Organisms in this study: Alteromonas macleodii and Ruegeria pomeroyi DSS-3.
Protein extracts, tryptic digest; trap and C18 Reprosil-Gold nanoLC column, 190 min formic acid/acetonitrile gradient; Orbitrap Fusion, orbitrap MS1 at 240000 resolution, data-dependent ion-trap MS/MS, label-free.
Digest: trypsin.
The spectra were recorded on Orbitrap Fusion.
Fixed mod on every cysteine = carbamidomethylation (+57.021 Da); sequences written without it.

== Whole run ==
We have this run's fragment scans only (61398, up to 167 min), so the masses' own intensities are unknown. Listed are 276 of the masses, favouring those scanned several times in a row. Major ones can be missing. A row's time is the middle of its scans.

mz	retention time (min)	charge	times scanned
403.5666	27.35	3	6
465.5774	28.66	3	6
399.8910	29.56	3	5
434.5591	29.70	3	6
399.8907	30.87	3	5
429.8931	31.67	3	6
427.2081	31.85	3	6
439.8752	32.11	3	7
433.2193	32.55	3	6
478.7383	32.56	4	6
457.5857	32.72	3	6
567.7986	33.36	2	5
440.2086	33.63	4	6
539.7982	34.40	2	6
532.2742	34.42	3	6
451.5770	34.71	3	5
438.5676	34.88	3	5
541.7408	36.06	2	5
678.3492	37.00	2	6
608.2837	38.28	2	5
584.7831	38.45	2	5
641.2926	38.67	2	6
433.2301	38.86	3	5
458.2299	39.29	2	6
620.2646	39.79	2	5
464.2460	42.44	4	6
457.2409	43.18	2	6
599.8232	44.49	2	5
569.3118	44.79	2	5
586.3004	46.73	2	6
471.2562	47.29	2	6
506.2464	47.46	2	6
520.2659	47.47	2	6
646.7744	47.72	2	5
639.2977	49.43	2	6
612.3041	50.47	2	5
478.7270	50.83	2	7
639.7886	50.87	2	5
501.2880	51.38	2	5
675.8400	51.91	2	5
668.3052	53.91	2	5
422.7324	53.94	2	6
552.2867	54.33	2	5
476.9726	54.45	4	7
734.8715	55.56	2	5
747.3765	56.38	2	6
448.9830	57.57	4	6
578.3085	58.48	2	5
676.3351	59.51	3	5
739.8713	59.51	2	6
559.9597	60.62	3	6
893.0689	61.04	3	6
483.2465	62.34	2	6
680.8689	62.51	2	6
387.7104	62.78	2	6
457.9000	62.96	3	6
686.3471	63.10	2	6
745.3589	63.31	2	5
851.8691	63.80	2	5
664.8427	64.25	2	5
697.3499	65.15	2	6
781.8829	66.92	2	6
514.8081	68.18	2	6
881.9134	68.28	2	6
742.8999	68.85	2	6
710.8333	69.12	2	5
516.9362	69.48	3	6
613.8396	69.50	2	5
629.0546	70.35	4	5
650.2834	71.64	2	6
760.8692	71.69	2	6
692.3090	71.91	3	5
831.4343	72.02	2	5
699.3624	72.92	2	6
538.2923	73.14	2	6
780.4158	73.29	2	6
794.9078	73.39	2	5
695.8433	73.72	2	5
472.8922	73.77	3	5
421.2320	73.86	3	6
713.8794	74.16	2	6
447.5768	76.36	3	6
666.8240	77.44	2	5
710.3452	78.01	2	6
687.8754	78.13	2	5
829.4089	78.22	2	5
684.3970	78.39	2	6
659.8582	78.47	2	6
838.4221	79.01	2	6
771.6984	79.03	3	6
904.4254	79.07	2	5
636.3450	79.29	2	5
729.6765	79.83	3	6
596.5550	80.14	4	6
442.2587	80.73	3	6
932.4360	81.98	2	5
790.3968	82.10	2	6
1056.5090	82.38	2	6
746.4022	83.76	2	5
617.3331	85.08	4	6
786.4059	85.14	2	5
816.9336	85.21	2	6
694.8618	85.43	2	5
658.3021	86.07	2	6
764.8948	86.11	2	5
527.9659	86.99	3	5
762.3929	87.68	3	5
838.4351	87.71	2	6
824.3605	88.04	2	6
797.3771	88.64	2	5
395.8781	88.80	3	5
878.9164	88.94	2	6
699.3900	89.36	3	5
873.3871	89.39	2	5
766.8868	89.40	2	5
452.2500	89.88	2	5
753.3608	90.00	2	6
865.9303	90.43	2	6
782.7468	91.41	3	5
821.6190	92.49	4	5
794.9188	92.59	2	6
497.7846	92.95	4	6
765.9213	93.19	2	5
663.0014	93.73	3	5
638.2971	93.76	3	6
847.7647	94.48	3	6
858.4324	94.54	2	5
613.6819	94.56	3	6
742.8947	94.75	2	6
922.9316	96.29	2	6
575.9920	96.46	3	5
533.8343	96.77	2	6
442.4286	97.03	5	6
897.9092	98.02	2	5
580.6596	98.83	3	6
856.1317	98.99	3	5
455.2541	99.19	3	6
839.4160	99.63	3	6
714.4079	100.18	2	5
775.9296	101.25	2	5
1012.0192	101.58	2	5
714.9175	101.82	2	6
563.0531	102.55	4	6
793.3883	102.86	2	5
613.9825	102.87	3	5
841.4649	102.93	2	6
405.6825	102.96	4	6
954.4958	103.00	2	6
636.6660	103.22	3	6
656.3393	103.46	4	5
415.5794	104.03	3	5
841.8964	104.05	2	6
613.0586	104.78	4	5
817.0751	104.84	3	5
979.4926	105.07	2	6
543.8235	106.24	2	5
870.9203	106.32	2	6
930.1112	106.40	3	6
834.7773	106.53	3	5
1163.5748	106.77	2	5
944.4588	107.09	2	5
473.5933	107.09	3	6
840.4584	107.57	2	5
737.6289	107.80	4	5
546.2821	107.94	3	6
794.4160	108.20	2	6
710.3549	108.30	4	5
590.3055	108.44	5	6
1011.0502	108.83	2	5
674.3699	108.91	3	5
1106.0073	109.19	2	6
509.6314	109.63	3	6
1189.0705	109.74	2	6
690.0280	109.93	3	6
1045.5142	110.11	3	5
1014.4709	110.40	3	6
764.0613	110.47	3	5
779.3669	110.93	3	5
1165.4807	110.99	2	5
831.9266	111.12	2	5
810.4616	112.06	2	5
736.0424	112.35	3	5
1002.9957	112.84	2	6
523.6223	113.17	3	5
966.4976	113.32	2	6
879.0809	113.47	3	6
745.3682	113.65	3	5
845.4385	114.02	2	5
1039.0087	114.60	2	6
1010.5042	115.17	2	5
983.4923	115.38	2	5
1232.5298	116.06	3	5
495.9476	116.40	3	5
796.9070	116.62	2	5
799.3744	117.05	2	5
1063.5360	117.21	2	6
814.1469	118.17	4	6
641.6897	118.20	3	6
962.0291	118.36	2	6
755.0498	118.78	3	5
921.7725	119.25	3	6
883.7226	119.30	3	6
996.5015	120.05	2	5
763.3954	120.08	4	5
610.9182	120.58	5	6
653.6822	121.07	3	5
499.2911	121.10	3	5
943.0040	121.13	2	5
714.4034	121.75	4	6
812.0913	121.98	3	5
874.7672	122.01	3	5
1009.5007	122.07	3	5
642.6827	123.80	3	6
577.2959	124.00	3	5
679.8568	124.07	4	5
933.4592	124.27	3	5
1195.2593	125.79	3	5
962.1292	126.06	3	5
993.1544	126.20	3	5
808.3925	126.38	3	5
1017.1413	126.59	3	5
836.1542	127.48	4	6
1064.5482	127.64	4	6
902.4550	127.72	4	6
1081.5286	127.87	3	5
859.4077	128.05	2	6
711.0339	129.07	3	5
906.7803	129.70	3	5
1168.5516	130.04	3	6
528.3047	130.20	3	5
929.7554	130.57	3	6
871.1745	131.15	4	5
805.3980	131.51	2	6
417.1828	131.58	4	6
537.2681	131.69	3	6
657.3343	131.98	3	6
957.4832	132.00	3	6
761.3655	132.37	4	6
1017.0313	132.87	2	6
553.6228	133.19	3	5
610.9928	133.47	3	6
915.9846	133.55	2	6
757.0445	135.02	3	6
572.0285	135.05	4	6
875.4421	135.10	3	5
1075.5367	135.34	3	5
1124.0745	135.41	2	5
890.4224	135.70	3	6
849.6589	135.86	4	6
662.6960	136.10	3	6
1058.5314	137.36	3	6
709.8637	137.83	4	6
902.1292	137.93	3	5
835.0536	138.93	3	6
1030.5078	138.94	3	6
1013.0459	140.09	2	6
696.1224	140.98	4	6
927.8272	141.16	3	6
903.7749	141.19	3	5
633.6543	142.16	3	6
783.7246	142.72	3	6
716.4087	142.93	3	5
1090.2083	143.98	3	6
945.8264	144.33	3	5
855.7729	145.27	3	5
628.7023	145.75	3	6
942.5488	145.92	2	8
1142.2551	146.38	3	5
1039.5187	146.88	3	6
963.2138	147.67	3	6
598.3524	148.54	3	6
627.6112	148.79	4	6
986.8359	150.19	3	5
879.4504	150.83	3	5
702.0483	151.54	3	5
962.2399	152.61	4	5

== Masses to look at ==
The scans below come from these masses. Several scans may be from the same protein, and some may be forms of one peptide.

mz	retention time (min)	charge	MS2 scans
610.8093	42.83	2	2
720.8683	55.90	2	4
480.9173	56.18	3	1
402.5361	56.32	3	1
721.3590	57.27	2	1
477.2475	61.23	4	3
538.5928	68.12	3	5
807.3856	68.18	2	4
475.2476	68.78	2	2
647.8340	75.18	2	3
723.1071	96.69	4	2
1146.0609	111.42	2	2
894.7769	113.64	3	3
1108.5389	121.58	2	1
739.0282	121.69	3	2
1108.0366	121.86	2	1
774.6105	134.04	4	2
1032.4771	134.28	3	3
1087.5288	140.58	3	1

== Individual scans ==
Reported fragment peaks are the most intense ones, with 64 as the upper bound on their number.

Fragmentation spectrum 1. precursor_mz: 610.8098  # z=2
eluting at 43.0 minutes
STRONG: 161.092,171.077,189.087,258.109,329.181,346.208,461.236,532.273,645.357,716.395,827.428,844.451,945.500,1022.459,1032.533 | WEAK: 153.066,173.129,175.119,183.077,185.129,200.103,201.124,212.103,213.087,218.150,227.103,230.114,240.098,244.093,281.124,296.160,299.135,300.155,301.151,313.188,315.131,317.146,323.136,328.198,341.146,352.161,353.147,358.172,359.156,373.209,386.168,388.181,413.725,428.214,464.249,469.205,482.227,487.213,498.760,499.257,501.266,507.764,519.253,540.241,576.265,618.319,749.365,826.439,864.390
Best hit: STSTQALADQAK - confident
Source protein: Polyamine ABC trasnporter, periplasmic polyamine-binding protein (SPO3473, Q5LMT9)
Fragment annotation:
m/z 161.092: a2
m/z 171.077: b2-H2O
m/z 185.129: internal-AL
m/z 189.087: b2
m/z 200.103: internal-QA
m/z 201.124: y2-NH3
m/z 212.103: internal-TQ-H2O
m/z 218.150: y2
m/z 230.114: internal-TQ
m/z 244.093: internal-DQ
m/z 258.109: b3-H2O
m/z 299.135: internal-STQ-H2O
m/z 300.155: internal-LAD
m/z 301.151: internal-TQA
m/z 313.188: internal-QAL
m/z 315.131: internal-ADQ
m/z 317.146: internal-STQ
m/z 328.198: y3-H2O
m/z 329.181: y3-NH3
m/z 346.208: y3
m/z 359.156: b4-H2O
m/z 386.168: internal-ADQA
m/z 388.181: internal-STQA
m/z 413.725: y8-H2O²⁺
m/z 428.214: internal-LADQ
m/z 461.236: y4
m/z 464.249: y9-H2O²⁺
m/z 487.213: b5-H2O
m/z 507.764: y10-H2O²⁺
m/z 532.273: y5
m/z 576.265: b6
m/z 645.357: y6
m/z 716.395: y7
m/z 826.439: y8-H2O
m/z 827.428: y8-NH3
m/z 844.451: y8
m/z 945.500: y9
m/z 1032.533: y10

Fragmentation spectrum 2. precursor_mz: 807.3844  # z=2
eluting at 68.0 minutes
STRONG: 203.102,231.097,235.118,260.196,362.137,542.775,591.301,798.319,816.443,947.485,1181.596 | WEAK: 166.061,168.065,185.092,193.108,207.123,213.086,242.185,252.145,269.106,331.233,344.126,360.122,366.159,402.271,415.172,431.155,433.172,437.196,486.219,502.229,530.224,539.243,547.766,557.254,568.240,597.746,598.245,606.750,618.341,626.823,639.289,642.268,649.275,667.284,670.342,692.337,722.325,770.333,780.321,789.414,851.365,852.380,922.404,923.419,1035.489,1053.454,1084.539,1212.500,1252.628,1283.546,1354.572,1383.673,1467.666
Best hit: TEMAPHMPTSEAALK - confident
Source protein: Polyamine ABC trasnporter, periplasmic polyamine-binding protein (SPO3473, Q5LMT9)
Fragment annotation:
m/z 203.102: a2
m/z 207.123: internal-PH-CO
m/z 213.086: b2-H2O
m/z 231.097: b2
m/z 235.118: internal-PH
m/z 242.185: y2-H2O
m/z 260.196: y2
m/z 269.106: internal-HM
m/z 331.233: y3
m/z 344.126: b3-H2O
m/z 362.137: b3
m/z 366.159: internal-PHM
m/z 402.271: y4
m/z 433.172: b4
m/z 437.196: internal-MAPH
m/z 486.219: internal-PTSEA
m/z 502.229: a5
m/z 530.224: b5
m/z 542.775: y10²⁺
m/z 557.254: internal-PTSEAA
m/z 591.301: y11²⁺
m/z 597.746: b11-H2O²⁺
m/z 598.245: b11-H2O²⁺ M+1
m/z 606.750: b11²⁺
m/z 618.341: y6
m/z 626.823: y12²⁺
m/z 639.289: a6
m/z 642.268: b12²⁺
m/z 649.275: b6-H2O
m/z 667.284: b6
m/z 692.337: y13²⁺
m/z 770.333: a7
m/z 780.321: b7-H2O
m/z 798.319: b7
m/z 816.443: y8
m/z 947.485: y9
m/z 1084.539: y10
m/z 1181.596: y11
m/z 1212.500: b11
m/z 1252.628: y12
m/z 1283.546: b12
m/z 1354.572: b13
m/z 1383.673: y13
m/z 1467.666: b14

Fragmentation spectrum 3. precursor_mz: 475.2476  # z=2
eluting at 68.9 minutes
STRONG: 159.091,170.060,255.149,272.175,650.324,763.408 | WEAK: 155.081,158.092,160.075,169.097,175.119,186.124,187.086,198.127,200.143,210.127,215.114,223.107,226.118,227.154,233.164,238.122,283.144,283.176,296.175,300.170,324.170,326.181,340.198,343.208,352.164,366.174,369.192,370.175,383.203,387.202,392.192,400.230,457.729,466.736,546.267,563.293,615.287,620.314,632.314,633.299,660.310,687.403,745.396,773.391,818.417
Best hit: WISYGPAR - confident
Source protein: Polyamine ABC trasnporter, periplasmic polyamine-binding protein (SPO3473, Q5LMT9)
Fragment annotation:
m/z 155.081: internal-GP
m/z 158.092: y1-NH3
m/z 159.091: imm(W)
m/z 169.097: internal-PA
m/z 175.119: y1
m/z 226.118: internal-GPA
m/z 272.175: a2
m/z 300.170: b2
m/z 326.181: y3-NH3
m/z 343.208: y3
m/z 369.192: b3-H2O
m/z 383.203: y4-NH3
m/z 387.202: b3
m/z 400.230: y4
m/z 466.736: precursor-NH3²⁺
m/z 546.267: y5-NH3
m/z 563.293: y5
m/z 632.314: y6-H2O
m/z 633.299: y6-NH3
m/z 650.324: y6
m/z 745.396: y7-H2O
m/z 763.408: y7

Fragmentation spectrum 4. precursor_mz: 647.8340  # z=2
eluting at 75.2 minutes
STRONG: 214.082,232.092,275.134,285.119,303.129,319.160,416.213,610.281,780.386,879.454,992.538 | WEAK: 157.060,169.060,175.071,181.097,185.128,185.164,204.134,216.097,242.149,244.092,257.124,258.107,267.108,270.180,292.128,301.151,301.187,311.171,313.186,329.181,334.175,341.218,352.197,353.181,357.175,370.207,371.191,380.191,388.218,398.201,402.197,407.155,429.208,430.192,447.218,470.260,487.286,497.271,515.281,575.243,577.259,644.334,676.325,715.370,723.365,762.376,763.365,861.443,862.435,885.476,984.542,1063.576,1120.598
Best hit: SSGALVGLYQDGK - confident
Source protein: Polyamine ABC trasnporter, periplasmic polyamine-binding protein (SPO3473, Q5LMT9)
Fragment annotation:
m/z 157.060: b2-H2O
m/z 175.071: b2
m/z 185.128: internal-AL
m/z 204.134: y2
m/z 214.082: b3-H2O
m/z 216.097: internal-SGA
m/z 232.092: b3
m/z 242.149: internal-GAL
m/z 244.092: internal-QD
m/z 270.180: internal-LVG
m/z 275.134: a4
m/z 285.119: b4-H2O
m/z 292.128: internal-YQ
m/z 301.151: y3-H2O
m/z 303.129: b4
m/z 319.160: y3
m/z 329.181: internal-SGAL
m/z 334.175: internal-GLY
m/z 341.218: internal-GALV
m/z 353.181: y6-H2O²⁺
m/z 388.218: a5
m/z 398.201: b5-H2O
m/z 407.155: internal-YQD
m/z 416.213: b5
m/z 429.208: y4-H2O
m/z 430.192: y4-NH3
m/z 447.218: y4
m/z 487.286: a6
m/z 497.271: b6-H2O
m/z 515.281: b6
m/z 610.281: y5
m/z 723.365: y6
m/z 762.376: y7-H2O
m/z 763.365: y7-NH3
m/z 780.386: y7
m/z 861.443: y8-H2O
m/z 862.435: y8-NH3
m/z 879.454: y8
m/z 992.538: y9
m/z 1063.576: y10
m/z 1120.598: y11

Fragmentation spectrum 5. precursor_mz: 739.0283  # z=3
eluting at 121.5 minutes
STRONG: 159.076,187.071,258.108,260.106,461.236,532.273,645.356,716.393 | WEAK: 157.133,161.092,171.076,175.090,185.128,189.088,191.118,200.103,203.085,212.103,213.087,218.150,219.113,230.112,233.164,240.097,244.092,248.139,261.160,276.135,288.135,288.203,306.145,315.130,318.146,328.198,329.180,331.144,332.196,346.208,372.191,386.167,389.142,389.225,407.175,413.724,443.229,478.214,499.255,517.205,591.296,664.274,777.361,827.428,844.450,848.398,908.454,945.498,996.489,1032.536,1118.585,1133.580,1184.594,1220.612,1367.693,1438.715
Against scan 1, this peptide measures about 994.46 Da heavier. Recurring here: scan 1's y3, y4, y5, y6, y7, y8, y9 and y10.
Best hit: DAAMQFIAFSTSTQALADQAK - confident
Source protein: Polyamine ABC trasnporter, periplasmic polyamine-binding protein (SPO3473, Q5LMT9)
Fragment annotation:
m/z 157.133: internal-IA-CO
m/z 159.076: a2
m/z 161.092: internal-ST-CO
m/z 171.076: internal-ST-H2O
m/z 175.090: internal-AM-CO
m/z 185.128: internal-IA
m/z 187.071: b2
m/z 189.088: internal-ST
m/z 191.118: internal-AF-CO
m/z 200.103: internal-QA
m/z 203.085: internal-AM
m/z 218.150: y2
m/z 219.113: internal-AF
m/z 230.112: a3
m/z 233.164: internal-FI-CO
m/z 240.097: b3-H2O
m/z 244.092: internal-DQ
m/z 248.139: internal-QF-CO
m/z 258.108: b3
m/z 260.106: internal-MQ
m/z 261.160: internal-FI
m/z 276.135: internal-QF
m/z 288.135: internal-AFS-H2O
m/z 306.145: internal-AFS
m/z 315.130: internal-ADQ
m/z 328.198: y3-H2O
m/z 329.180: y3-NH3
m/z 331.144: internal-AMQ
m/z 332.196: internal-FIA
m/z 346.208: y3
m/z 386.167: internal-ADQA
m/z 407.175: internal-MQF
m/z 413.724: y8-H2O²⁺
m/z 443.229: y4-H2O
m/z 461.236: y4
m/z 478.214: internal-AMQF
m/z 517.205: b5
m/z 532.273: y5
m/z 645.356: y6
m/z 664.274: b6
m/z 716.393: y7
m/z 777.361: b7
m/z 827.428: y8-NH3
m/z 844.450: y8
m/z 848.398: b8
m/z 945.498: y9
m/z 1032.536: y10
m/z 1133.580: y11
m/z 1220.612: y12
m/z 1438.715: y14

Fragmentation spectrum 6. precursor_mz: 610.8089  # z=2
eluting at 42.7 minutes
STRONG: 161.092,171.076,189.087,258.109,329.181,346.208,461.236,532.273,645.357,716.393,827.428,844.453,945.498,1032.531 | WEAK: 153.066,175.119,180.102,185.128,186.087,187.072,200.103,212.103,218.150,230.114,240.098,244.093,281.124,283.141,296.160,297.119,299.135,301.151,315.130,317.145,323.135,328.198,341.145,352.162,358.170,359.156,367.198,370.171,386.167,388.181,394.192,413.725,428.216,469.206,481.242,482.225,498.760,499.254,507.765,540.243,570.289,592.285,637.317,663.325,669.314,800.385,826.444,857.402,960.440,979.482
The same precursor as scan 1 and at about the same time. The peaks in common include that scan's y3, y4, y5, y6, y7, y8, y9 and y10.
Best hit: STSTQALADQAK - confident
Source protein: Polyamine ABC trasnporter, periplasmic polyamine-binding protein (SPO3473, Q5LMT9)
Fragment annotation:
m/z 161.092: a2
m/z 171.076: b2-H2O
m/z 185.128: internal-AL
m/z 187.072: internal-AD
m/z 189.087: b2
m/z 200.103: internal-QA
m/z 212.103: internal-TQ-H2O
m/z 218.150: y2
m/z 230.114: internal-TQ
m/z 244.093: internal-DQ
m/z 258.109: b3-H2O
m/z 283.141: internal-TQA-H2O
m/z 299.135: internal-STQ-H2O
m/z 301.151: internal-TQA
m/z 315.130: internal-ADQ
m/z 317.145: internal-STQ
m/z 328.198: y3-H2O
m/z 329.181: y3-NH3
m/z 346.208: y3
m/z 359.156: b4-H2O
m/z 386.167: internal-ADQA
m/z 388.181: internal-STQA
m/z 413.725: y8-H2O²⁺
m/z 428.216: internal-LADQ
m/z 461.236: y4
m/z 507.765: y10-H2O²⁺
m/z 532.273: y5
m/z 645.357: y6
m/z 716.393: y7
m/z 826.444: y8-H2O
m/z 827.428: y8-NH3
m/z 844.453: y8
m/z 857.402: b9-H2O
m/z 945.498: y9
m/z 1032.531: y10

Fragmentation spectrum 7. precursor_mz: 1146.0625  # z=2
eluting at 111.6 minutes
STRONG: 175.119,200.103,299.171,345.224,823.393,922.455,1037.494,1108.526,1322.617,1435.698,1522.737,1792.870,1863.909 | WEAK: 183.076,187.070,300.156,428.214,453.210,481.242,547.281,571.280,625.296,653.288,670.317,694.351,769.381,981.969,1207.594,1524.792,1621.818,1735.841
Best hit: AQVEAGNVSIDVADVEFSDAVR - confident
Source protein: Polyamine ABC trasnporter, periplasmic polyamine-binding protein (SPO3473, Q5LMT9)
Fragment annotation:
m/z 175.119: y1
m/z 183.076: b2-NH3
m/z 187.070: internal-AD
m/z 200.103: b2
m/z 299.171: b3
m/z 300.156: internal-VEA
m/z 345.224: y3
m/z 428.214: b4
m/z 481.242: b5-H2O
m/z 547.281: y5
m/z 653.288: b7-NH3
m/z 670.317: b7
m/z 694.351: y6
m/z 769.381: b8
m/z 823.393: y7
m/z 922.455: y8
m/z 1037.494: y9
m/z 1108.526: y10
m/z 1207.594: y11
m/z 1322.617: y12
m/z 1435.698: y13
m/z 1522.737: y14
m/z 1621.818: y15
m/z 1735.841: y16
m/z 1792.870: y17
m/z 1863.909: y18

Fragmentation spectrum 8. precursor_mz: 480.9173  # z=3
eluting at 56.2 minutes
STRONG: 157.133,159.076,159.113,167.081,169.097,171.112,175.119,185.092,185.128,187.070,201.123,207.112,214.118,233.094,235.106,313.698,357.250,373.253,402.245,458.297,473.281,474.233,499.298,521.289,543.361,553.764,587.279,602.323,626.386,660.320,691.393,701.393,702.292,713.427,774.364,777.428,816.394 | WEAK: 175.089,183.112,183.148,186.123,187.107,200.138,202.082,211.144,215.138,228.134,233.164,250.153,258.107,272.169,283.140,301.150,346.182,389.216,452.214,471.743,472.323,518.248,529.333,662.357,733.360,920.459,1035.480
Best hit: VNSVDADNPATPIK - fairly confident
Source protein: Polyamine ABC trasnporter, periplasmic polyamine-binding protein (SPO3473, Q5LMT9)
Fragment annotation:
m/z 186.123: a2
m/z 214.118: b2
m/z 283.140: b3-H2O
m/z 301.150: b3
m/z 313.698: y6²⁺
m/z 357.250: y3
m/z 458.297: y4
m/z 529.333: y5
m/z 626.386: y6
Likely interfering peptide: ALSM[Oxidation]AVVVR, charge 2, m/z 481.28; its peaks: y1 175.119, b2 185.128, y3 373.253, y4 472.323, y5 543.361, y7 777.428

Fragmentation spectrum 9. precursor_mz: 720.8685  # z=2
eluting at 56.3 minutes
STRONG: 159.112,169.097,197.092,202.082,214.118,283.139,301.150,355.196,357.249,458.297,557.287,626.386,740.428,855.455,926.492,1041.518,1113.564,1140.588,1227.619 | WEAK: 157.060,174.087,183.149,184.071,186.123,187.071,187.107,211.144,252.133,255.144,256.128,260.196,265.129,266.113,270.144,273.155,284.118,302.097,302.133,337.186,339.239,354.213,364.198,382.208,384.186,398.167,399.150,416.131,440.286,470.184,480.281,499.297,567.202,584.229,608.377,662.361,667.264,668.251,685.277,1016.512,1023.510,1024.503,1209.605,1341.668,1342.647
The same neutral mass as scan 8, in a different charge state and at about the same time. Recurring here: that scan's b2, b3, y3, y4 and y6.
Best hit: VNSVDADNPATPIK - confident
Source protein: Polyamine ABC trasnporter, periplasmic polyamine-binding protein (SPO3473, Q5LMT9)
Fragment annotation:
m/z 159.112: internal-SV-CO
m/z 169.097: internal-PA
m/z 183.149: internal-PI-CO
m/z 186.123: a2
m/z 187.071: internal-DA
m/z 187.107: internal-SV
m/z 197.092: b2-NH3
m/z 211.144: internal-PI
m/z 214.118: b2
m/z 252.133: internal-PAT-H2O
m/z 260.196: y2
m/z 270.144: internal-PAT
m/z 273.155: a3
m/z 283.139: b3-H2O
m/z 301.150: b3
m/z 302.097: internal-DAD
m/z 302.133: internal-SVD
m/z 339.239: y3-H2O
m/z 357.249: y3
m/z 382.208: b4-H2O
m/z 384.186: internal-NPAT
m/z 398.167: internal-ADNP
m/z 440.286: y4-H2O
m/z 458.297: y4
m/z 480.281: internal-PATPI
m/z 608.377: y6-H2O
m/z 626.386: y6
m/z 740.428: y7
m/z 855.455: y8
m/z 926.492: y9
m/z 1023.510: y10-H2O
m/z 1041.518: y10
m/z 1140.588: y11
m/z 1209.605: y12-H2O
m/z 1227.619: y12
m/z 1341.668: y13
Likely interfering peptide: SNQPPEQYPLNR, charge 2, m/z 721.85; its peaks: b2 202.082, y4 499.297, y5 662.361, y8 1016.512, y9 1113.564

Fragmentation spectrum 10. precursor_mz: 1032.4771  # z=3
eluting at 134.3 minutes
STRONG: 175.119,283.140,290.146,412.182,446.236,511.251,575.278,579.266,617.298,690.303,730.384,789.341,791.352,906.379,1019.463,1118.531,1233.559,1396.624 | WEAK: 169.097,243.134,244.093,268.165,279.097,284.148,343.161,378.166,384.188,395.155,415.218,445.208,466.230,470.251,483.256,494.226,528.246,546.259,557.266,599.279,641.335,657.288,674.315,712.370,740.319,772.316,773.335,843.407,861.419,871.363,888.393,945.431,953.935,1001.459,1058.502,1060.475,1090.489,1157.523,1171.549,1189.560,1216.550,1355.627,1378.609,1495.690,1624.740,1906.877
Best hit: ATLEMALMGDGVPANEVYDVLDTDEGVDR - confident
Source protein: Polyamine ABC trasnporter, periplasmic polyamine-binding protein (SPO3473, Q5LMT9)
Fragment annotation:
m/z 169.097: internal-PA
m/z 175.119: y1
m/z 243.134: internal-LE
m/z 244.093: internal-NE
m/z 268.165: b3-H2O
m/z 279.097: internal-YD
m/z 283.140: internal-PAN
m/z 290.146: y2
m/z 343.161: internal-NEV
m/z 378.166: internal-VYD
m/z 412.182: internal-PANE
m/z 415.218: b4
m/z 445.208: internal-LEMA
m/z 446.236: y4
m/z 511.251: internal-PANEV
m/z 528.246: b5-H2O
m/z 546.259: b5
m/z 557.266: y5-H2O
m/z 575.278: y5
m/z 617.298: b6
m/z 674.315: internal-PANEVY
m/z 690.303: y6
m/z 712.370: b7-H2O
m/z 730.384: b7
m/z 773.335: y7-H2O
m/z 791.352: y7
m/z 843.407: b8-H2O
m/z 861.419: b8
m/z 906.379: y8
m/z 945.431: y17-NH3²⁺
m/z 953.935: y17²⁺
m/z 1001.459: y9-H2O
m/z 1019.463: y9
m/z 1090.489: b11
m/z 1118.531: y10
m/z 1171.549: b12-H2O
m/z 1189.560: b12
m/z 1233.559: y11
m/z 1378.609: y12-H2O
m/z 1396.624: y12
m/z 1495.690: y13
m/z 1624.740: y14
m/z 1906.877: y17

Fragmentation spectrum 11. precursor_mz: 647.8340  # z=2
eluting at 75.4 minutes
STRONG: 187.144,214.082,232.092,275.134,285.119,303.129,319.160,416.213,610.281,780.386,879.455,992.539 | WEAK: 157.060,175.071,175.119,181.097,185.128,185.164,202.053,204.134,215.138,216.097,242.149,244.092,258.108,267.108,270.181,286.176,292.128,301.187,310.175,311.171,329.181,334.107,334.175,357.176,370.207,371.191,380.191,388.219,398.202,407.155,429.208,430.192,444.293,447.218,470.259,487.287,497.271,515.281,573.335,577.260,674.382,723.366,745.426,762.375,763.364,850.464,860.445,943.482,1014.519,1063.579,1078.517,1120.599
The same precursor as scan 4 and at about the same time. The peaks in common include scan 4's y4, y5, y6, y7, y8, y9, y10 and y11.
Best hit: SSGALVGLYQDGK - confident
Source protein: Polyamine ABC trasnporter, periplasmic polyamine-binding protein (SPO3473, Q5LMT9)
Fragment annotation:
m/z 157.060: b2-H2O
m/z 175.071: b2
m/z 185.128: internal-AL
m/z 204.134: y2
m/z 214.082: b3-H2O
m/z 216.097: internal-SGA
m/z 232.092: b3
m/z 242.149: internal-GAL
m/z 244.092: internal-QD
m/z 270.181: internal-LVG
m/z 275.134: a4
m/z 285.119: b4-H2O
m/z 292.128: internal-YQ
m/z 303.129: b4
m/z 319.160: y3
m/z 329.181: internal-SGAL
m/z 334.175: internal-GLY
m/z 388.219: a5
m/z 398.202: b5-H2O
m/z 407.155: internal-YQD
m/z 416.213: b5
m/z 429.208: y4-H2O
m/z 430.192: y4-NH3
m/z 447.218: y4
m/z 487.287: a6
m/z 497.271: b6-H2O
m/z 515.281: b6
m/z 610.281: y5
m/z 723.366: y6
m/z 762.375: y7-H2O
m/z 763.364: y7-NH3
m/z 780.386: y7
m/z 879.455: y8
m/z 992.539: y9
m/z 1063.579: y10
m/z 1120.599: y11

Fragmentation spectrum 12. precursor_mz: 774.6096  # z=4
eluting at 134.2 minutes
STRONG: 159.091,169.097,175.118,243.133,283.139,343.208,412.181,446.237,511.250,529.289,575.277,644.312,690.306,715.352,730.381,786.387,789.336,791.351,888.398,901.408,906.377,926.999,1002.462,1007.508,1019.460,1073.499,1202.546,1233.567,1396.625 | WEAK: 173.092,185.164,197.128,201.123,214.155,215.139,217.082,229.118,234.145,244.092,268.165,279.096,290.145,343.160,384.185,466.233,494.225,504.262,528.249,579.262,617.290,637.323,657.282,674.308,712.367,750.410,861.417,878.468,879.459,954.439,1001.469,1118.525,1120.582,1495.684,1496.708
The same neutral mass as scan 10, in a different charge state and at about the same time. Shared peaks include scan 10's y6, y7, y8, y9, y10, y11, y12 and y13.
Best hit: ATLEMALMGDGVPANEVYDVLDTDEGVDR - confident
Source protein: Polyamine ABC trasnporter, periplasmic polyamine-binding protein (SPO3473, Q5LMT9)
Fragment annotation:
m/z 173.092: b2
m/z 175.118: y1
m/z 268.165: b3-H2O
m/z 283.139: internal-PAN
m/z 290.145: y2
m/z 343.160: internal-NEV
m/z 412.181: internal-PANE
m/z 446.237: y4
m/z 511.250: internal-PANEV
m/z 528.249: b5-H2O
m/z 575.277: y5
m/z 617.290: b6
m/z 674.308: internal-PANEVY
m/z 690.306: y6
m/z 712.367: b7-H2O
m/z 730.381: b7
m/z 791.351: y7
m/z 861.417: b8
m/z 906.377: y8
m/z 1019.460: y9
m/z 1118.525: y10
m/z 1233.567: y11
m/z 1396.625: y12
m/z 1495.684: y13

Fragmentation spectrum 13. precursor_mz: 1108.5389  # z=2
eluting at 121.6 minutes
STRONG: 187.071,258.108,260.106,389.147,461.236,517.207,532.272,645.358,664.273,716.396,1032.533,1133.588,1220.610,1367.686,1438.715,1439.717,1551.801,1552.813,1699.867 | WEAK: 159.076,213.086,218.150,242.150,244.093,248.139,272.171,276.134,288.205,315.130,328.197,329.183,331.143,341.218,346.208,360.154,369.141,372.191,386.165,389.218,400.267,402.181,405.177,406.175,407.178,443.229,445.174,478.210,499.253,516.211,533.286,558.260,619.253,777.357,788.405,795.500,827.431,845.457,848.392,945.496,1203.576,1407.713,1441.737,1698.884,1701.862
Best hit: DAAMQFIAFSTSTQALADQAK selected as M+1 - confident
Source protein: Polyamine ABC trasnporter, periplasmic polyamine-binding protein (SPO3473, Q5LMT9)
Fragment annotation:
m/z 159.076: a2
m/z 187.071: b2
m/z 218.150: y2
m/z 244.093: internal-DQ
m/z 248.139: internal-QF-CO
m/z 258.108: b3
m/z 260.106: internal-MQ
m/z 276.134: internal-QF
m/z 315.130: internal-ADQ
m/z 328.197: y3-H2O
m/z 329.183: y3-NH3
m/z 331.143: internal-AMQ
m/z 346.208: y3
m/z 386.165: internal-ADQA
m/z 389.147: b4
m/z 389.218: internal-QFI
m/z 402.181: internal-AAMQ
m/z 443.229: y4-H2O
m/z 461.236: y4
m/z 478.210: internal-AMQF
m/z 517.207: b5
m/z 532.272: y5
m/z 645.358: y6
m/z 664.273: b6
m/z 716.396: y7
m/z 777.357: b7
m/z 827.431: y8-NH3
m/z 848.392: b8
m/z 945.496: y9
m/z 1032.533: y10
m/z 1133.588: y11
m/z 1203.576: y12-NH3
m/z 1220.610: y12
m/z 1367.686: y13
m/z 1438.715: y14
m/z 1439.717: y14 M+1
m/z 1551.801: y15
m/z 1552.813: y15 M+1
m/z 1698.884: y16

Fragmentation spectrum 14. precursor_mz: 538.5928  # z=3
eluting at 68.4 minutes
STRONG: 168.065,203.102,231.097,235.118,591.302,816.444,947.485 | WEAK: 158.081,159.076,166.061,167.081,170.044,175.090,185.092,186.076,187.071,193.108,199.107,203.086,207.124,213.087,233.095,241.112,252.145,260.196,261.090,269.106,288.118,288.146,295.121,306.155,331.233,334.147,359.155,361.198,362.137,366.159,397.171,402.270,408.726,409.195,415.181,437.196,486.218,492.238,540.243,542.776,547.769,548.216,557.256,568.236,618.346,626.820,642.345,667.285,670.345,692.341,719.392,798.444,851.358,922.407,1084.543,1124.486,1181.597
Same neutral mass as scan 2, in a different charge state and at about the same time. The peaks in common include scan 2's y8, y9, y10, y10²⁺, y11, y11²⁺, y12²⁺ and y13²⁺.
Best hit: TEMAPHMPTSEAALK - confident
Source protein: Polyamine ABC trasnporter, periplasmic polyamine-binding protein (SPO3473, Q5LMT9)
Fragment annotation:
m/z 175.090: internal-MA-CO
m/z 199.107: internal-PT
m/z 203.086: internal-MA
m/z 203.102: a2
m/z 207.124: internal-PH-CO
m/z 213.087: b2-H2O
m/z 231.097: b2
m/z 233.095: internal-EM-CO
m/z 235.118: internal-PH
m/z 241.112: internal-HM-CO
m/z 260.196: y2
m/z 261.090: internal-EM
m/z 269.106: internal-HM
m/z 288.118: internal-SEA
m/z 306.155: internal-APH
m/z 331.233: y3
m/z 334.147: b6²⁺
m/z 359.155: internal-SEAA
m/z 362.137: b3
m/z 366.159: internal-PHM
m/z 402.270: y4
m/z 408.726: y8²⁺
m/z 415.181: internal-PTSE
m/z 437.196: internal-MAPH
m/z 486.218: internal-PTSEA
m/z 542.776: y10²⁺
m/z 557.256: internal-PTSEAA
m/z 591.302: y11²⁺
m/z 618.346: y6
m/z 626.820: y12²⁺
m/z 667.285: b6
m/z 692.341: y13²⁺
m/z 719.392: y7
m/z 816.444: y8
m/z 947.485: y9
m/z 1084.543: y10
m/z 1181.597: y11

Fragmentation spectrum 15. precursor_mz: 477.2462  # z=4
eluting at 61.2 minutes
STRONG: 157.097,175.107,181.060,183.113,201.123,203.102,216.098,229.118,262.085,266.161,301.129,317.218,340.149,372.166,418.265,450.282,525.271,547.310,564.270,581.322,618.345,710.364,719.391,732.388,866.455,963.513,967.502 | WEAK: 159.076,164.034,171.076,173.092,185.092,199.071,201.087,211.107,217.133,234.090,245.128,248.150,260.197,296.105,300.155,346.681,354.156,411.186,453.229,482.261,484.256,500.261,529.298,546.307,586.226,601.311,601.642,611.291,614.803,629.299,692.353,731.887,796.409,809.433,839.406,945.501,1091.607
Best hit: SQVEAYHKPFTAETGIK - confident
Source protein: Polyamine ABC trasnporter, periplasmic polyamine-binding protein (SPO3473, Q5LMT9)
Fragment annotation:
m/z 199.071: b2-NH3
m/z 201.123: y4-NH3²⁺
m/z 216.098: b2
m/z 260.197: y2
m/z 300.155: internal-VEA
m/z 317.218: y3
m/z 372.166: internal-AYH
m/z 418.265: y4
m/z 482.261: y9²⁺
m/z 500.261: internal-AYHK
m/z 529.298: y5-H2O
m/z 546.307: y10²⁺
m/z 547.310: y5
m/z 618.345: y6
m/z 719.391: y7
m/z 731.887: y13²⁺
m/z 732.388: y13²⁺ M+1
m/z 796.409: y14²⁺
m/z 866.455: y8
m/z 945.501: y9-H2O
m/z 963.513: y9
m/z 1091.607: y10

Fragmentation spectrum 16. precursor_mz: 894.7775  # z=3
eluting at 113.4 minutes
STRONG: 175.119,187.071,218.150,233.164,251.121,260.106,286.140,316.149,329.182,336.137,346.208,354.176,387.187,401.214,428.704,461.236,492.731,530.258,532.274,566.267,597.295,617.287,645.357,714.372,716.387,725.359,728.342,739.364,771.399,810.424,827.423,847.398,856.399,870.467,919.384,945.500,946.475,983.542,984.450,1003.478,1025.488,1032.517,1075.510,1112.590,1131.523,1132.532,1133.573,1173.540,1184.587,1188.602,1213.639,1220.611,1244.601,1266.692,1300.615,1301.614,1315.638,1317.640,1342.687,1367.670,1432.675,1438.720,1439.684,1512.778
Compared with scan 5, the neutral mass is about 467.25 Da heavier. Shared peaks include scan 5's y5, y6, y7, y9, y10, y11, y12 and y14. Shifted by that mass: that scan's b3 to 725.359 (b8 here), b5 to 984.450 (b10 here), b6 to 1131.523 (b11 here), b7 to 1244.601 (b12 here), b8 to 1315.638 (b13 here).
Best hit: GAPNKDAAMQFIAFSTSTQALADQAK - confident
Source protein: Polyamine ABC trasnporter, periplasmic polyamine-binding protein (SPO3473, Q5LMT9)
Fragment annotation:
m/z 187.071: internal-DA
m/z 218.150: y2
m/z 260.106: internal-MQ
m/z 329.182: y3-NH3
m/z 346.208: y3
m/z 354.176: b8-H2O²⁺
m/z 428.704: b9²⁺
m/z 461.236: y4
m/z 492.731: b10²⁺
m/z 532.274: y5
m/z 566.267: b11²⁺
m/z 597.295: internal-PNKDAA
m/z 645.357: y6
m/z 716.387: y7
m/z 725.359: b8
m/z 827.423: y8-NH3
m/z 856.399: b9
m/z 945.500: y9
m/z 984.450: b10
m/z 1032.517: y10
m/z 1131.523: b11
m/z 1132.532: b11 M+1
m/z 1133.573: y11
m/z 1220.611: y12
m/z 1244.601: b12
m/z 1315.638: b13
m/z 1367.670: y13
m/z 1438.720: y14

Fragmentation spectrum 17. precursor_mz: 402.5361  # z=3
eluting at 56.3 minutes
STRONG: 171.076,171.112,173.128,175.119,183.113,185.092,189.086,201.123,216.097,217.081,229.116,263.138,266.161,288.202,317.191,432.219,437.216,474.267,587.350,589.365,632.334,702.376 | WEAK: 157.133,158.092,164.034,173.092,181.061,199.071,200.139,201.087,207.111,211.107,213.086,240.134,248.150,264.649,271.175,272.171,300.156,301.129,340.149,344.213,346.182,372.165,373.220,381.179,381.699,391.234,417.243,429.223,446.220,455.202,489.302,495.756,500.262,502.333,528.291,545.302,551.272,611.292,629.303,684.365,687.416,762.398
Compared with scan 15, the neutral mass is about 700.37 Da lighter. Shared peaks include scan 15's b2. Moved by the same mass, divided by the ion's charge: that scan's y9 to 263.138 (y2 here), y10 to 391.234 (y3 here), y13²⁺ to 381.699 (y6²⁺ here), y14²⁺ to 446.220 (y7²⁺ here).
Best hit: SQVEAYHKPF - fairly confident
Source protein: Polyamine ABC trasnporter, periplasmic polyamine-binding protein (SPO3473, Q5LMT9)
Fragment annotation:
m/z 199.071: b2-NH3
m/z 216.097: b2
m/z 263.138: y2
m/z 264.649: y4²⁺
m/z 346.182: y5²⁺
m/z 373.220: y3-H2O
m/z 381.699: y6²⁺
m/z 391.234: y3
m/z 437.216: y7-H2O²⁺
m/z 446.220: y7²⁺
m/z 495.756: y8²⁺
m/z 528.291: y4
m/z 551.272: y9-NH3²⁺
m/z 762.398: y6

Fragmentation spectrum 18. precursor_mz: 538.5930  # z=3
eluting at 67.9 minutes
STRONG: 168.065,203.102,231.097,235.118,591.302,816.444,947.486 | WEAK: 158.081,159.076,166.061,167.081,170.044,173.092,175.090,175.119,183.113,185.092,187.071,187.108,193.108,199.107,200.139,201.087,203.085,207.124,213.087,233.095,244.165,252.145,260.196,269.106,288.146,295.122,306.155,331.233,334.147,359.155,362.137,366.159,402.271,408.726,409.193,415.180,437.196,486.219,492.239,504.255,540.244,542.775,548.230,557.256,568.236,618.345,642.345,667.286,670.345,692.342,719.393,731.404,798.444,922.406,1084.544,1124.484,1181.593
Same precursor as scan 14. Shared peaks include scan 14's y8, y8²⁺, y9, y10, y10²⁺, y11, y11²⁺ and y13²⁺.
Best hit: TEMAPHMPTSEAALK - confident
Source protein: Polyamine ABC trasnporter, periplasmic polyamine-binding protein (SPO3473, Q5LMT9)
Fragment annotation:
m/z 173.092: internal-EA-CO
m/z 175.090: internal-MA-CO
m/z 199.107: internal-PT
m/z 201.087: internal-EA
m/z 203.085: internal-MA
m/z 203.102: a2
m/z 207.124: internal-PH-CO
m/z 213.087: b2-H2O
m/z 231.097: b2
m/z 235.118: internal-PH
m/z 260.196: y2
m/z 269.106: internal-HM
m/z 306.155: internal-APH
m/z 331.233: y3
m/z 334.147: b6²⁺
m/z 359.155: internal-SEAA
m/z 362.137: b3
m/z 366.159: internal-PHM
m/z 402.271: y4
m/z 408.726: y8²⁺
m/z 415.180: internal-PTSE
m/z 437.196: internal-MAPH
m/z 486.219: internal-PTSEA
m/z 542.775: y10²⁺
m/z 557.256: internal-PTSEAA
m/z 591.302: y11²⁺
m/z 618.345: y6
m/z 667.286: b6
m/z 692.342: y13²⁺
m/z 719.393: y7
m/z 816.444: y8
m/z 947.486: y9
m/z 1084.544: y10
m/z 1181.593: y11

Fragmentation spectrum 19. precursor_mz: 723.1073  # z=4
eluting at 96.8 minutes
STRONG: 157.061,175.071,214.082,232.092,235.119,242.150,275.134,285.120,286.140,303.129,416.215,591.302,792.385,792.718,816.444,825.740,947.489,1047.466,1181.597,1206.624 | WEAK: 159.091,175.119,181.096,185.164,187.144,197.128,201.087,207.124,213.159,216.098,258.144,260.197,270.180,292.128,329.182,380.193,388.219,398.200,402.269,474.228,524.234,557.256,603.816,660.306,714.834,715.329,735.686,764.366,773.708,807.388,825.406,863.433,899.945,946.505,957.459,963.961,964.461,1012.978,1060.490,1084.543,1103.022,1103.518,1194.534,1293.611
Relative to scan 18, this peptide measures about 1275.64 Da heavier. Shared peaks include that scan's y2, y4, y8, y9, y10, y11 and y11²⁺.
Best hit: SSGALVGLYQDGKTEMAPHMPTSEAALK - confident
Source protein: Polyamine ABC trasnporter, periplasmic polyamine-binding protein (SPO3473, Q5LMT9)
Fragment annotation:
m/z 157.061: b2-H2O
m/z 175.071: b2
m/z 185.164: internal-LV-CO
m/z 201.087: internal-EA
m/z 207.124: internal-PH-CO
m/z 213.159: internal-LV
m/z 214.082: b3-H2O
m/z 216.098: internal-SGA
m/z 232.092: b3
m/z 235.119: internal-PH
m/z 242.150: internal-GAL
m/z 260.197: y2
m/z 270.180: internal-LVG
m/z 275.134: a4
m/z 285.120: b4-H2O
m/z 286.140: internal-PTS
m/z 292.128: internal-YQ
m/z 303.129: b4
m/z 329.182: internal-SGAL
m/z 388.219: a5
m/z 398.200: b5-H2O
m/z 402.269: y4
m/z 416.215: b5
m/z 557.256: internal-PTSEAA
m/z 591.302: y11²⁺
m/z 735.686: y20³⁺
m/z 792.385: y22³⁺
m/z 792.718: y22³⁺ M+1
m/z 807.388: y15²⁺
m/z 816.444: y8
m/z 825.406: y23³⁺
m/z 825.740: y23³⁺ M+1
m/z 899.945: y17²⁺
m/z 947.489: y9
m/z 957.459: y18²⁺
m/z 1012.978: y19-NH3²⁺
m/z 1084.543: y10
m/z 1103.022: y20²⁺
m/z 1103.518: y20²⁺ M+1
m/z 1181.597: y11

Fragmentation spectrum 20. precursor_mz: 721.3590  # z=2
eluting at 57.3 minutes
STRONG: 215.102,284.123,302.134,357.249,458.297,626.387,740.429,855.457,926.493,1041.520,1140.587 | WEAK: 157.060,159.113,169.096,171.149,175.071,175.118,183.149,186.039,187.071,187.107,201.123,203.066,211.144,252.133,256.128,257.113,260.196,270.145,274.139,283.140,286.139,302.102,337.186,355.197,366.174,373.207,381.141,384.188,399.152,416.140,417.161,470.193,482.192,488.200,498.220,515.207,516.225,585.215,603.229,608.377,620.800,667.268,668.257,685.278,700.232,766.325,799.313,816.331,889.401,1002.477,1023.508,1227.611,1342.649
Relative to scan 8, this peptide measures about 0.97 Da heavier. The peaks in common include that scan's y3, y4 and y6.
Best hit: VN[Deamidated]SVDADNPATPIK - confident
Source protein: Polyamine ABC trasnporter, periplasmic polyamine-binding protein (SPO3473, Q5LMT9)
Fragment annotation:
m/z 169.096: internal-PA
m/z 175.071: internal-N[Deamidated]S-CO
m/z 183.149: internal-PI-CO
m/z 187.071: internal-DA
m/z 187.107: a2
m/z 203.066: internal-N[Deamidated]S
m/z 211.144: internal-PI
m/z 215.102: b2
m/z 252.133: internal-PAT-H2O
m/z 260.196: y2
m/z 270.145: internal-PAT
m/z 274.139: a3
m/z 283.140: internal-NPA
m/z 284.123: b3-H2O
m/z 286.139: internal-VDA
m/z 302.134: b3
m/z 357.249: y3
m/z 384.188: internal-NPAT
m/z 416.140: internal-DADN
m/z 417.161: internal-N[Deamidated]SVD
m/z 458.297: y4
m/z 498.220: b5-H2O
m/z 516.225: b5
m/z 608.377: y6-H2O
m/z 626.387: y6
m/z 740.429: y7
m/z 799.313: b8-NH3
m/z 816.331: b8
m/z 855.457: y8
m/z 926.493: y9
m/z 1023.508: y10-H2O
m/z 1041.520: y10
m/z 1140.587: y11
m/z 1227.611: y12
m/z 1342.649: y13

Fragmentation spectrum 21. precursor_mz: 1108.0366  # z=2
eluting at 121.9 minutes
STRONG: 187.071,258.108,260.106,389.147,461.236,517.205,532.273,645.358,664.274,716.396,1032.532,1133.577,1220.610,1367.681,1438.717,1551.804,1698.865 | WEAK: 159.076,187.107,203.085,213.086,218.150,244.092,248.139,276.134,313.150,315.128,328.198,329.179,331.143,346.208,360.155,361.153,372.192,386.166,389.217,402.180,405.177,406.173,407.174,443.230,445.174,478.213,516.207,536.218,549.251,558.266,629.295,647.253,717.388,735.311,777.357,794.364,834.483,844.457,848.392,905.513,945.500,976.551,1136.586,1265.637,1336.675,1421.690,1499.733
The same neutral mass as scan 5, in a different charge state and at about the same time. Shared peaks include that scan's y6, y7, y8, y9, y10, y11, y12 and y14.
Best hit: DAAMQFIAFSTSTQALADQAK - confident
Source protein: Polyamine ABC trasnporter, periplasmic polyamine-binding protein (SPO3473, Q5LMT9)
Fragment annotation:
m/z 159.076: a2
m/z 187.071: b2
m/z 203.085: internal-AM
m/z 218.150: y2
m/z 244.092: internal-DQ
m/z 248.139: internal-QF-CO
m/z 258.108: b3
m/z 260.106: internal-MQ
m/z 276.134: internal-QF
m/z 315.128: internal-ADQ
m/z 328.198: y3-H2O
m/z 329.179: y3-NH3
m/z 331.143: internal-AMQ
m/z 346.208: y3
m/z 361.153: a4
m/z 386.166: internal-ADQA
m/z 389.147: b4
m/z 389.217: internal-QFI
m/z 402.180: internal-AAMQ
m/z 407.174: internal-MQF
m/z 461.236: y4
m/z 478.213: internal-AMQF
m/z 517.205: b5
m/z 532.273: y5
m/z 645.358: y6
m/z 647.253: b6-NH3
m/z 664.274: b6
m/z 716.396: y7
m/z 777.357: b7
m/z 844.457: y8
m/z 848.392: b8
m/z 945.500: y9
m/z 1032.532: y10
m/z 1133.577: y11
m/z 1220.610: y12
m/z 1367.681: y13
m/z 1421.690: y14-NH3
m/z 1438.717: y14
m/z 1551.804: y15
m/z 1698.865: y16

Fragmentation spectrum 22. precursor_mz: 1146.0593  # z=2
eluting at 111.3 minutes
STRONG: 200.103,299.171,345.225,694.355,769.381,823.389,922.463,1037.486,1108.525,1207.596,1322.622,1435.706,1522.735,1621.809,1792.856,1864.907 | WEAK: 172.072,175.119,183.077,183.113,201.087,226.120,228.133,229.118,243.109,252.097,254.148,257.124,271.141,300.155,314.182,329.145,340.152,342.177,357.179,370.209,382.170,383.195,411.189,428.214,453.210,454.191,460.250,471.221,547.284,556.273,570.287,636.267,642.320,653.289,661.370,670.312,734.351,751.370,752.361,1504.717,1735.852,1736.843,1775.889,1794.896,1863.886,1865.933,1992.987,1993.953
Same precursor as scan 7 and at about the same time. Recurring here: that scan's y10, y11, y12, y13, y14, y15, y16 and y17.
Best hit: AQVEAGNVSIDVADVEFSDAVR - confident
Source protein: Polyamine ABC trasnporter, periplasmic polyamine-binding protein (SPO3473, Q5LMT9)
Fragment annotation:
m/z 172.072: internal-GN
m/z 175.119: y1
m/z 183.077: b2-NH3
m/z 200.103: b2
m/z 201.087: internal-EA
m/z 228.133: internal-QV
m/z 229.118: internal-VE
m/z 243.109: internal-AGN
m/z 271.141: internal-GNV
m/z 299.171: b3
m/z 300.155: internal-VEA
m/z 342.177: internal-AGNV
m/z 345.225: y3
m/z 357.179: internal-QVE
m/z 411.189: b4-NH3
m/z 428.214: b4
m/z 460.250: y4
m/z 547.284: y5
m/z 556.273: b6
m/z 642.320: a7
m/z 653.289: b7-NH3
m/z 670.312: b7
m/z 694.355: y6
m/z 751.370: b8-H2O
m/z 752.361: b8-NH3
m/z 769.381: b8
m/z 823.389: y7
m/z 922.463: y8
m/z 1037.486: y9
m/z 1108.525: y10
m/z 1207.596: y11
m/z 1322.622: y12
m/z 1435.706: y13
m/z 1504.717: y14-H2O
m/z 1522.735: y14
m/z 1621.809: y15
m/z 1735.852: y16
m/z 1736.843: y16 M+1
m/z 1792.856: y17

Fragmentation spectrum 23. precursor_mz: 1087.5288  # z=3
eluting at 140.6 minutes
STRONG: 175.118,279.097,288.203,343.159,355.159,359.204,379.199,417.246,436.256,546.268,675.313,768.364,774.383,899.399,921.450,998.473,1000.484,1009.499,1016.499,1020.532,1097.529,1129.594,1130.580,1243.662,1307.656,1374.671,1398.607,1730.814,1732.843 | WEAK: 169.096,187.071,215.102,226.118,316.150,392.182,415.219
Best hit: SDIVWWEAGAQPPQLLADGEVVMSTAYNGR - fairly confident
Source protein: Polyamine ABC trasnporter, periplasmic polyamine-binding protein (SPO3473, Q5LMT9)
Fragment annotation:
m/z 175.118: y1
m/z 316.150: b3
m/z 415.219: b4
m/z 436.256: internal-PPQL
m/z 768.364: y7
m/z 899.399: y8
m/z 998.473: y9
m/z 1000.484: y19-H2O²⁺
m/z 1009.499: y19²⁺
m/z 1097.529: y10
m/z 1398.607: y13

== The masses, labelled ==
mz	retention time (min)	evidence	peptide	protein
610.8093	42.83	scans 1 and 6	STSTQALADQAK	Polyamine ABC trasnporter, periplasmic polyamine-binding protein (Q5LMT9)
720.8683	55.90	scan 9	VNSVDADNPATPIK	Polyamine ABC trasnporter, periplasmic polyamine-binding protein (Q5LMT9)
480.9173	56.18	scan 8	VNSVDADNPATPIK	Polyamine ABC trasnporter, periplasmic polyamine-binding protein (Q5LMT9)
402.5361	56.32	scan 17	SQVEAYHKPF	Polyamine ABC trasnporter, periplasmic polyamine-binding protein (Q5LMT9)
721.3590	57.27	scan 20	VN[Deamidated]SVDADNPATPIK	Polyamine ABC trasnporter, periplasmic polyamine-binding protein (Q5LMT9)
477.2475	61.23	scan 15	SQVEAYHKPFTAETGIK	Polyamine ABC trasnporter, periplasmic polyamine-binding protein (Q5LMT9)
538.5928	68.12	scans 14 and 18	TEMAPHMPTSEAALK	Polyamine ABC trasnporter, periplasmic polyamine-binding protein (Q5LMT9)
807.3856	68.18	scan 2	TEMAPHMPTSEAALK	Polyamine ABC trasnporter, periplasmic polyamine-binding protein (Q5LMT9)
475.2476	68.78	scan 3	WISYGPAR	Polyamine ABC trasnporter, periplasmic polyamine-binding protein (Q5LMT9)
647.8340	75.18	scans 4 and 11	SSGALVGLYQDGK	Polyamine ABC trasnporter, periplasmic polyamine-binding protein (Q5LMT9)
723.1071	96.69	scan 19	SSGALVGLYQDGKTEMAPHMPTSEAALK	Polyamine ABC trasnporter, periplasmic polyamine-binding protein (Q5LMT9)
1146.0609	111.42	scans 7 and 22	AQVEAGNVSIDVADVEFSDAVR	Polyamine ABC trasnporter, periplasmic polyamine-binding protein (Q5LMT9)
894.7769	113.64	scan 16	GAPNKDAAMQFIAFSTSTQALADQAK	Polyamine ABC trasnporter, periplasmic polyamine-binding protein (Q5LMT9)
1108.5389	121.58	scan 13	DAAMQFIAFSTSTQALADQAK selected as M+1	Polyamine ABC trasnporter, periplasmic polyamine-binding protein (Q5LMT9)
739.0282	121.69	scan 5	DAAMQFIAFSTSTQALADQAK	Polyamine ABC trasnporter, periplasmic polyamine-binding protein (Q5LMT9)
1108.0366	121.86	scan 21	DAAMQFIAFSTSTQALADQAK	Polyamine ABC trasnporter, periplasmic polyamine-binding protein (Q5LMT9)
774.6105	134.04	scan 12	ATLEMALMGDGVPANEVYDVLDTDEGVDR	Polyamine ABC trasnporter, periplasmic polyamine-binding protein (Q5LMT9)
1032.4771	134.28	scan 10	ATLEMALMGDGVPANEVYDVLDTDEGVDR	Polyamine ABC trasnporter, periplasmic polyamine-binding protein (Q5LMT9)
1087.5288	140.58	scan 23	SDIVWWEAGAQPPQLLADGEVVMSTAYNGR	Polyamine ABC trasnporter, periplasmic polyamine-binding protein (Q5LMT9)

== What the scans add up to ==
- Scans 1, 2, 3, 4, 5, 6, 7, 8, 9, 10, 11, 12, 13, 14, 15, 16, 17, 18, 19, 20, 21, 22 and 23: 13 peptides of Polyamine ABC trasnporter, periplasmic polyamine-binding protein (SPO3473, Q5LMT9). These scans cover residues 36-88, 170-198, 208-237, 268-301 and 303-330 of its 357 residues.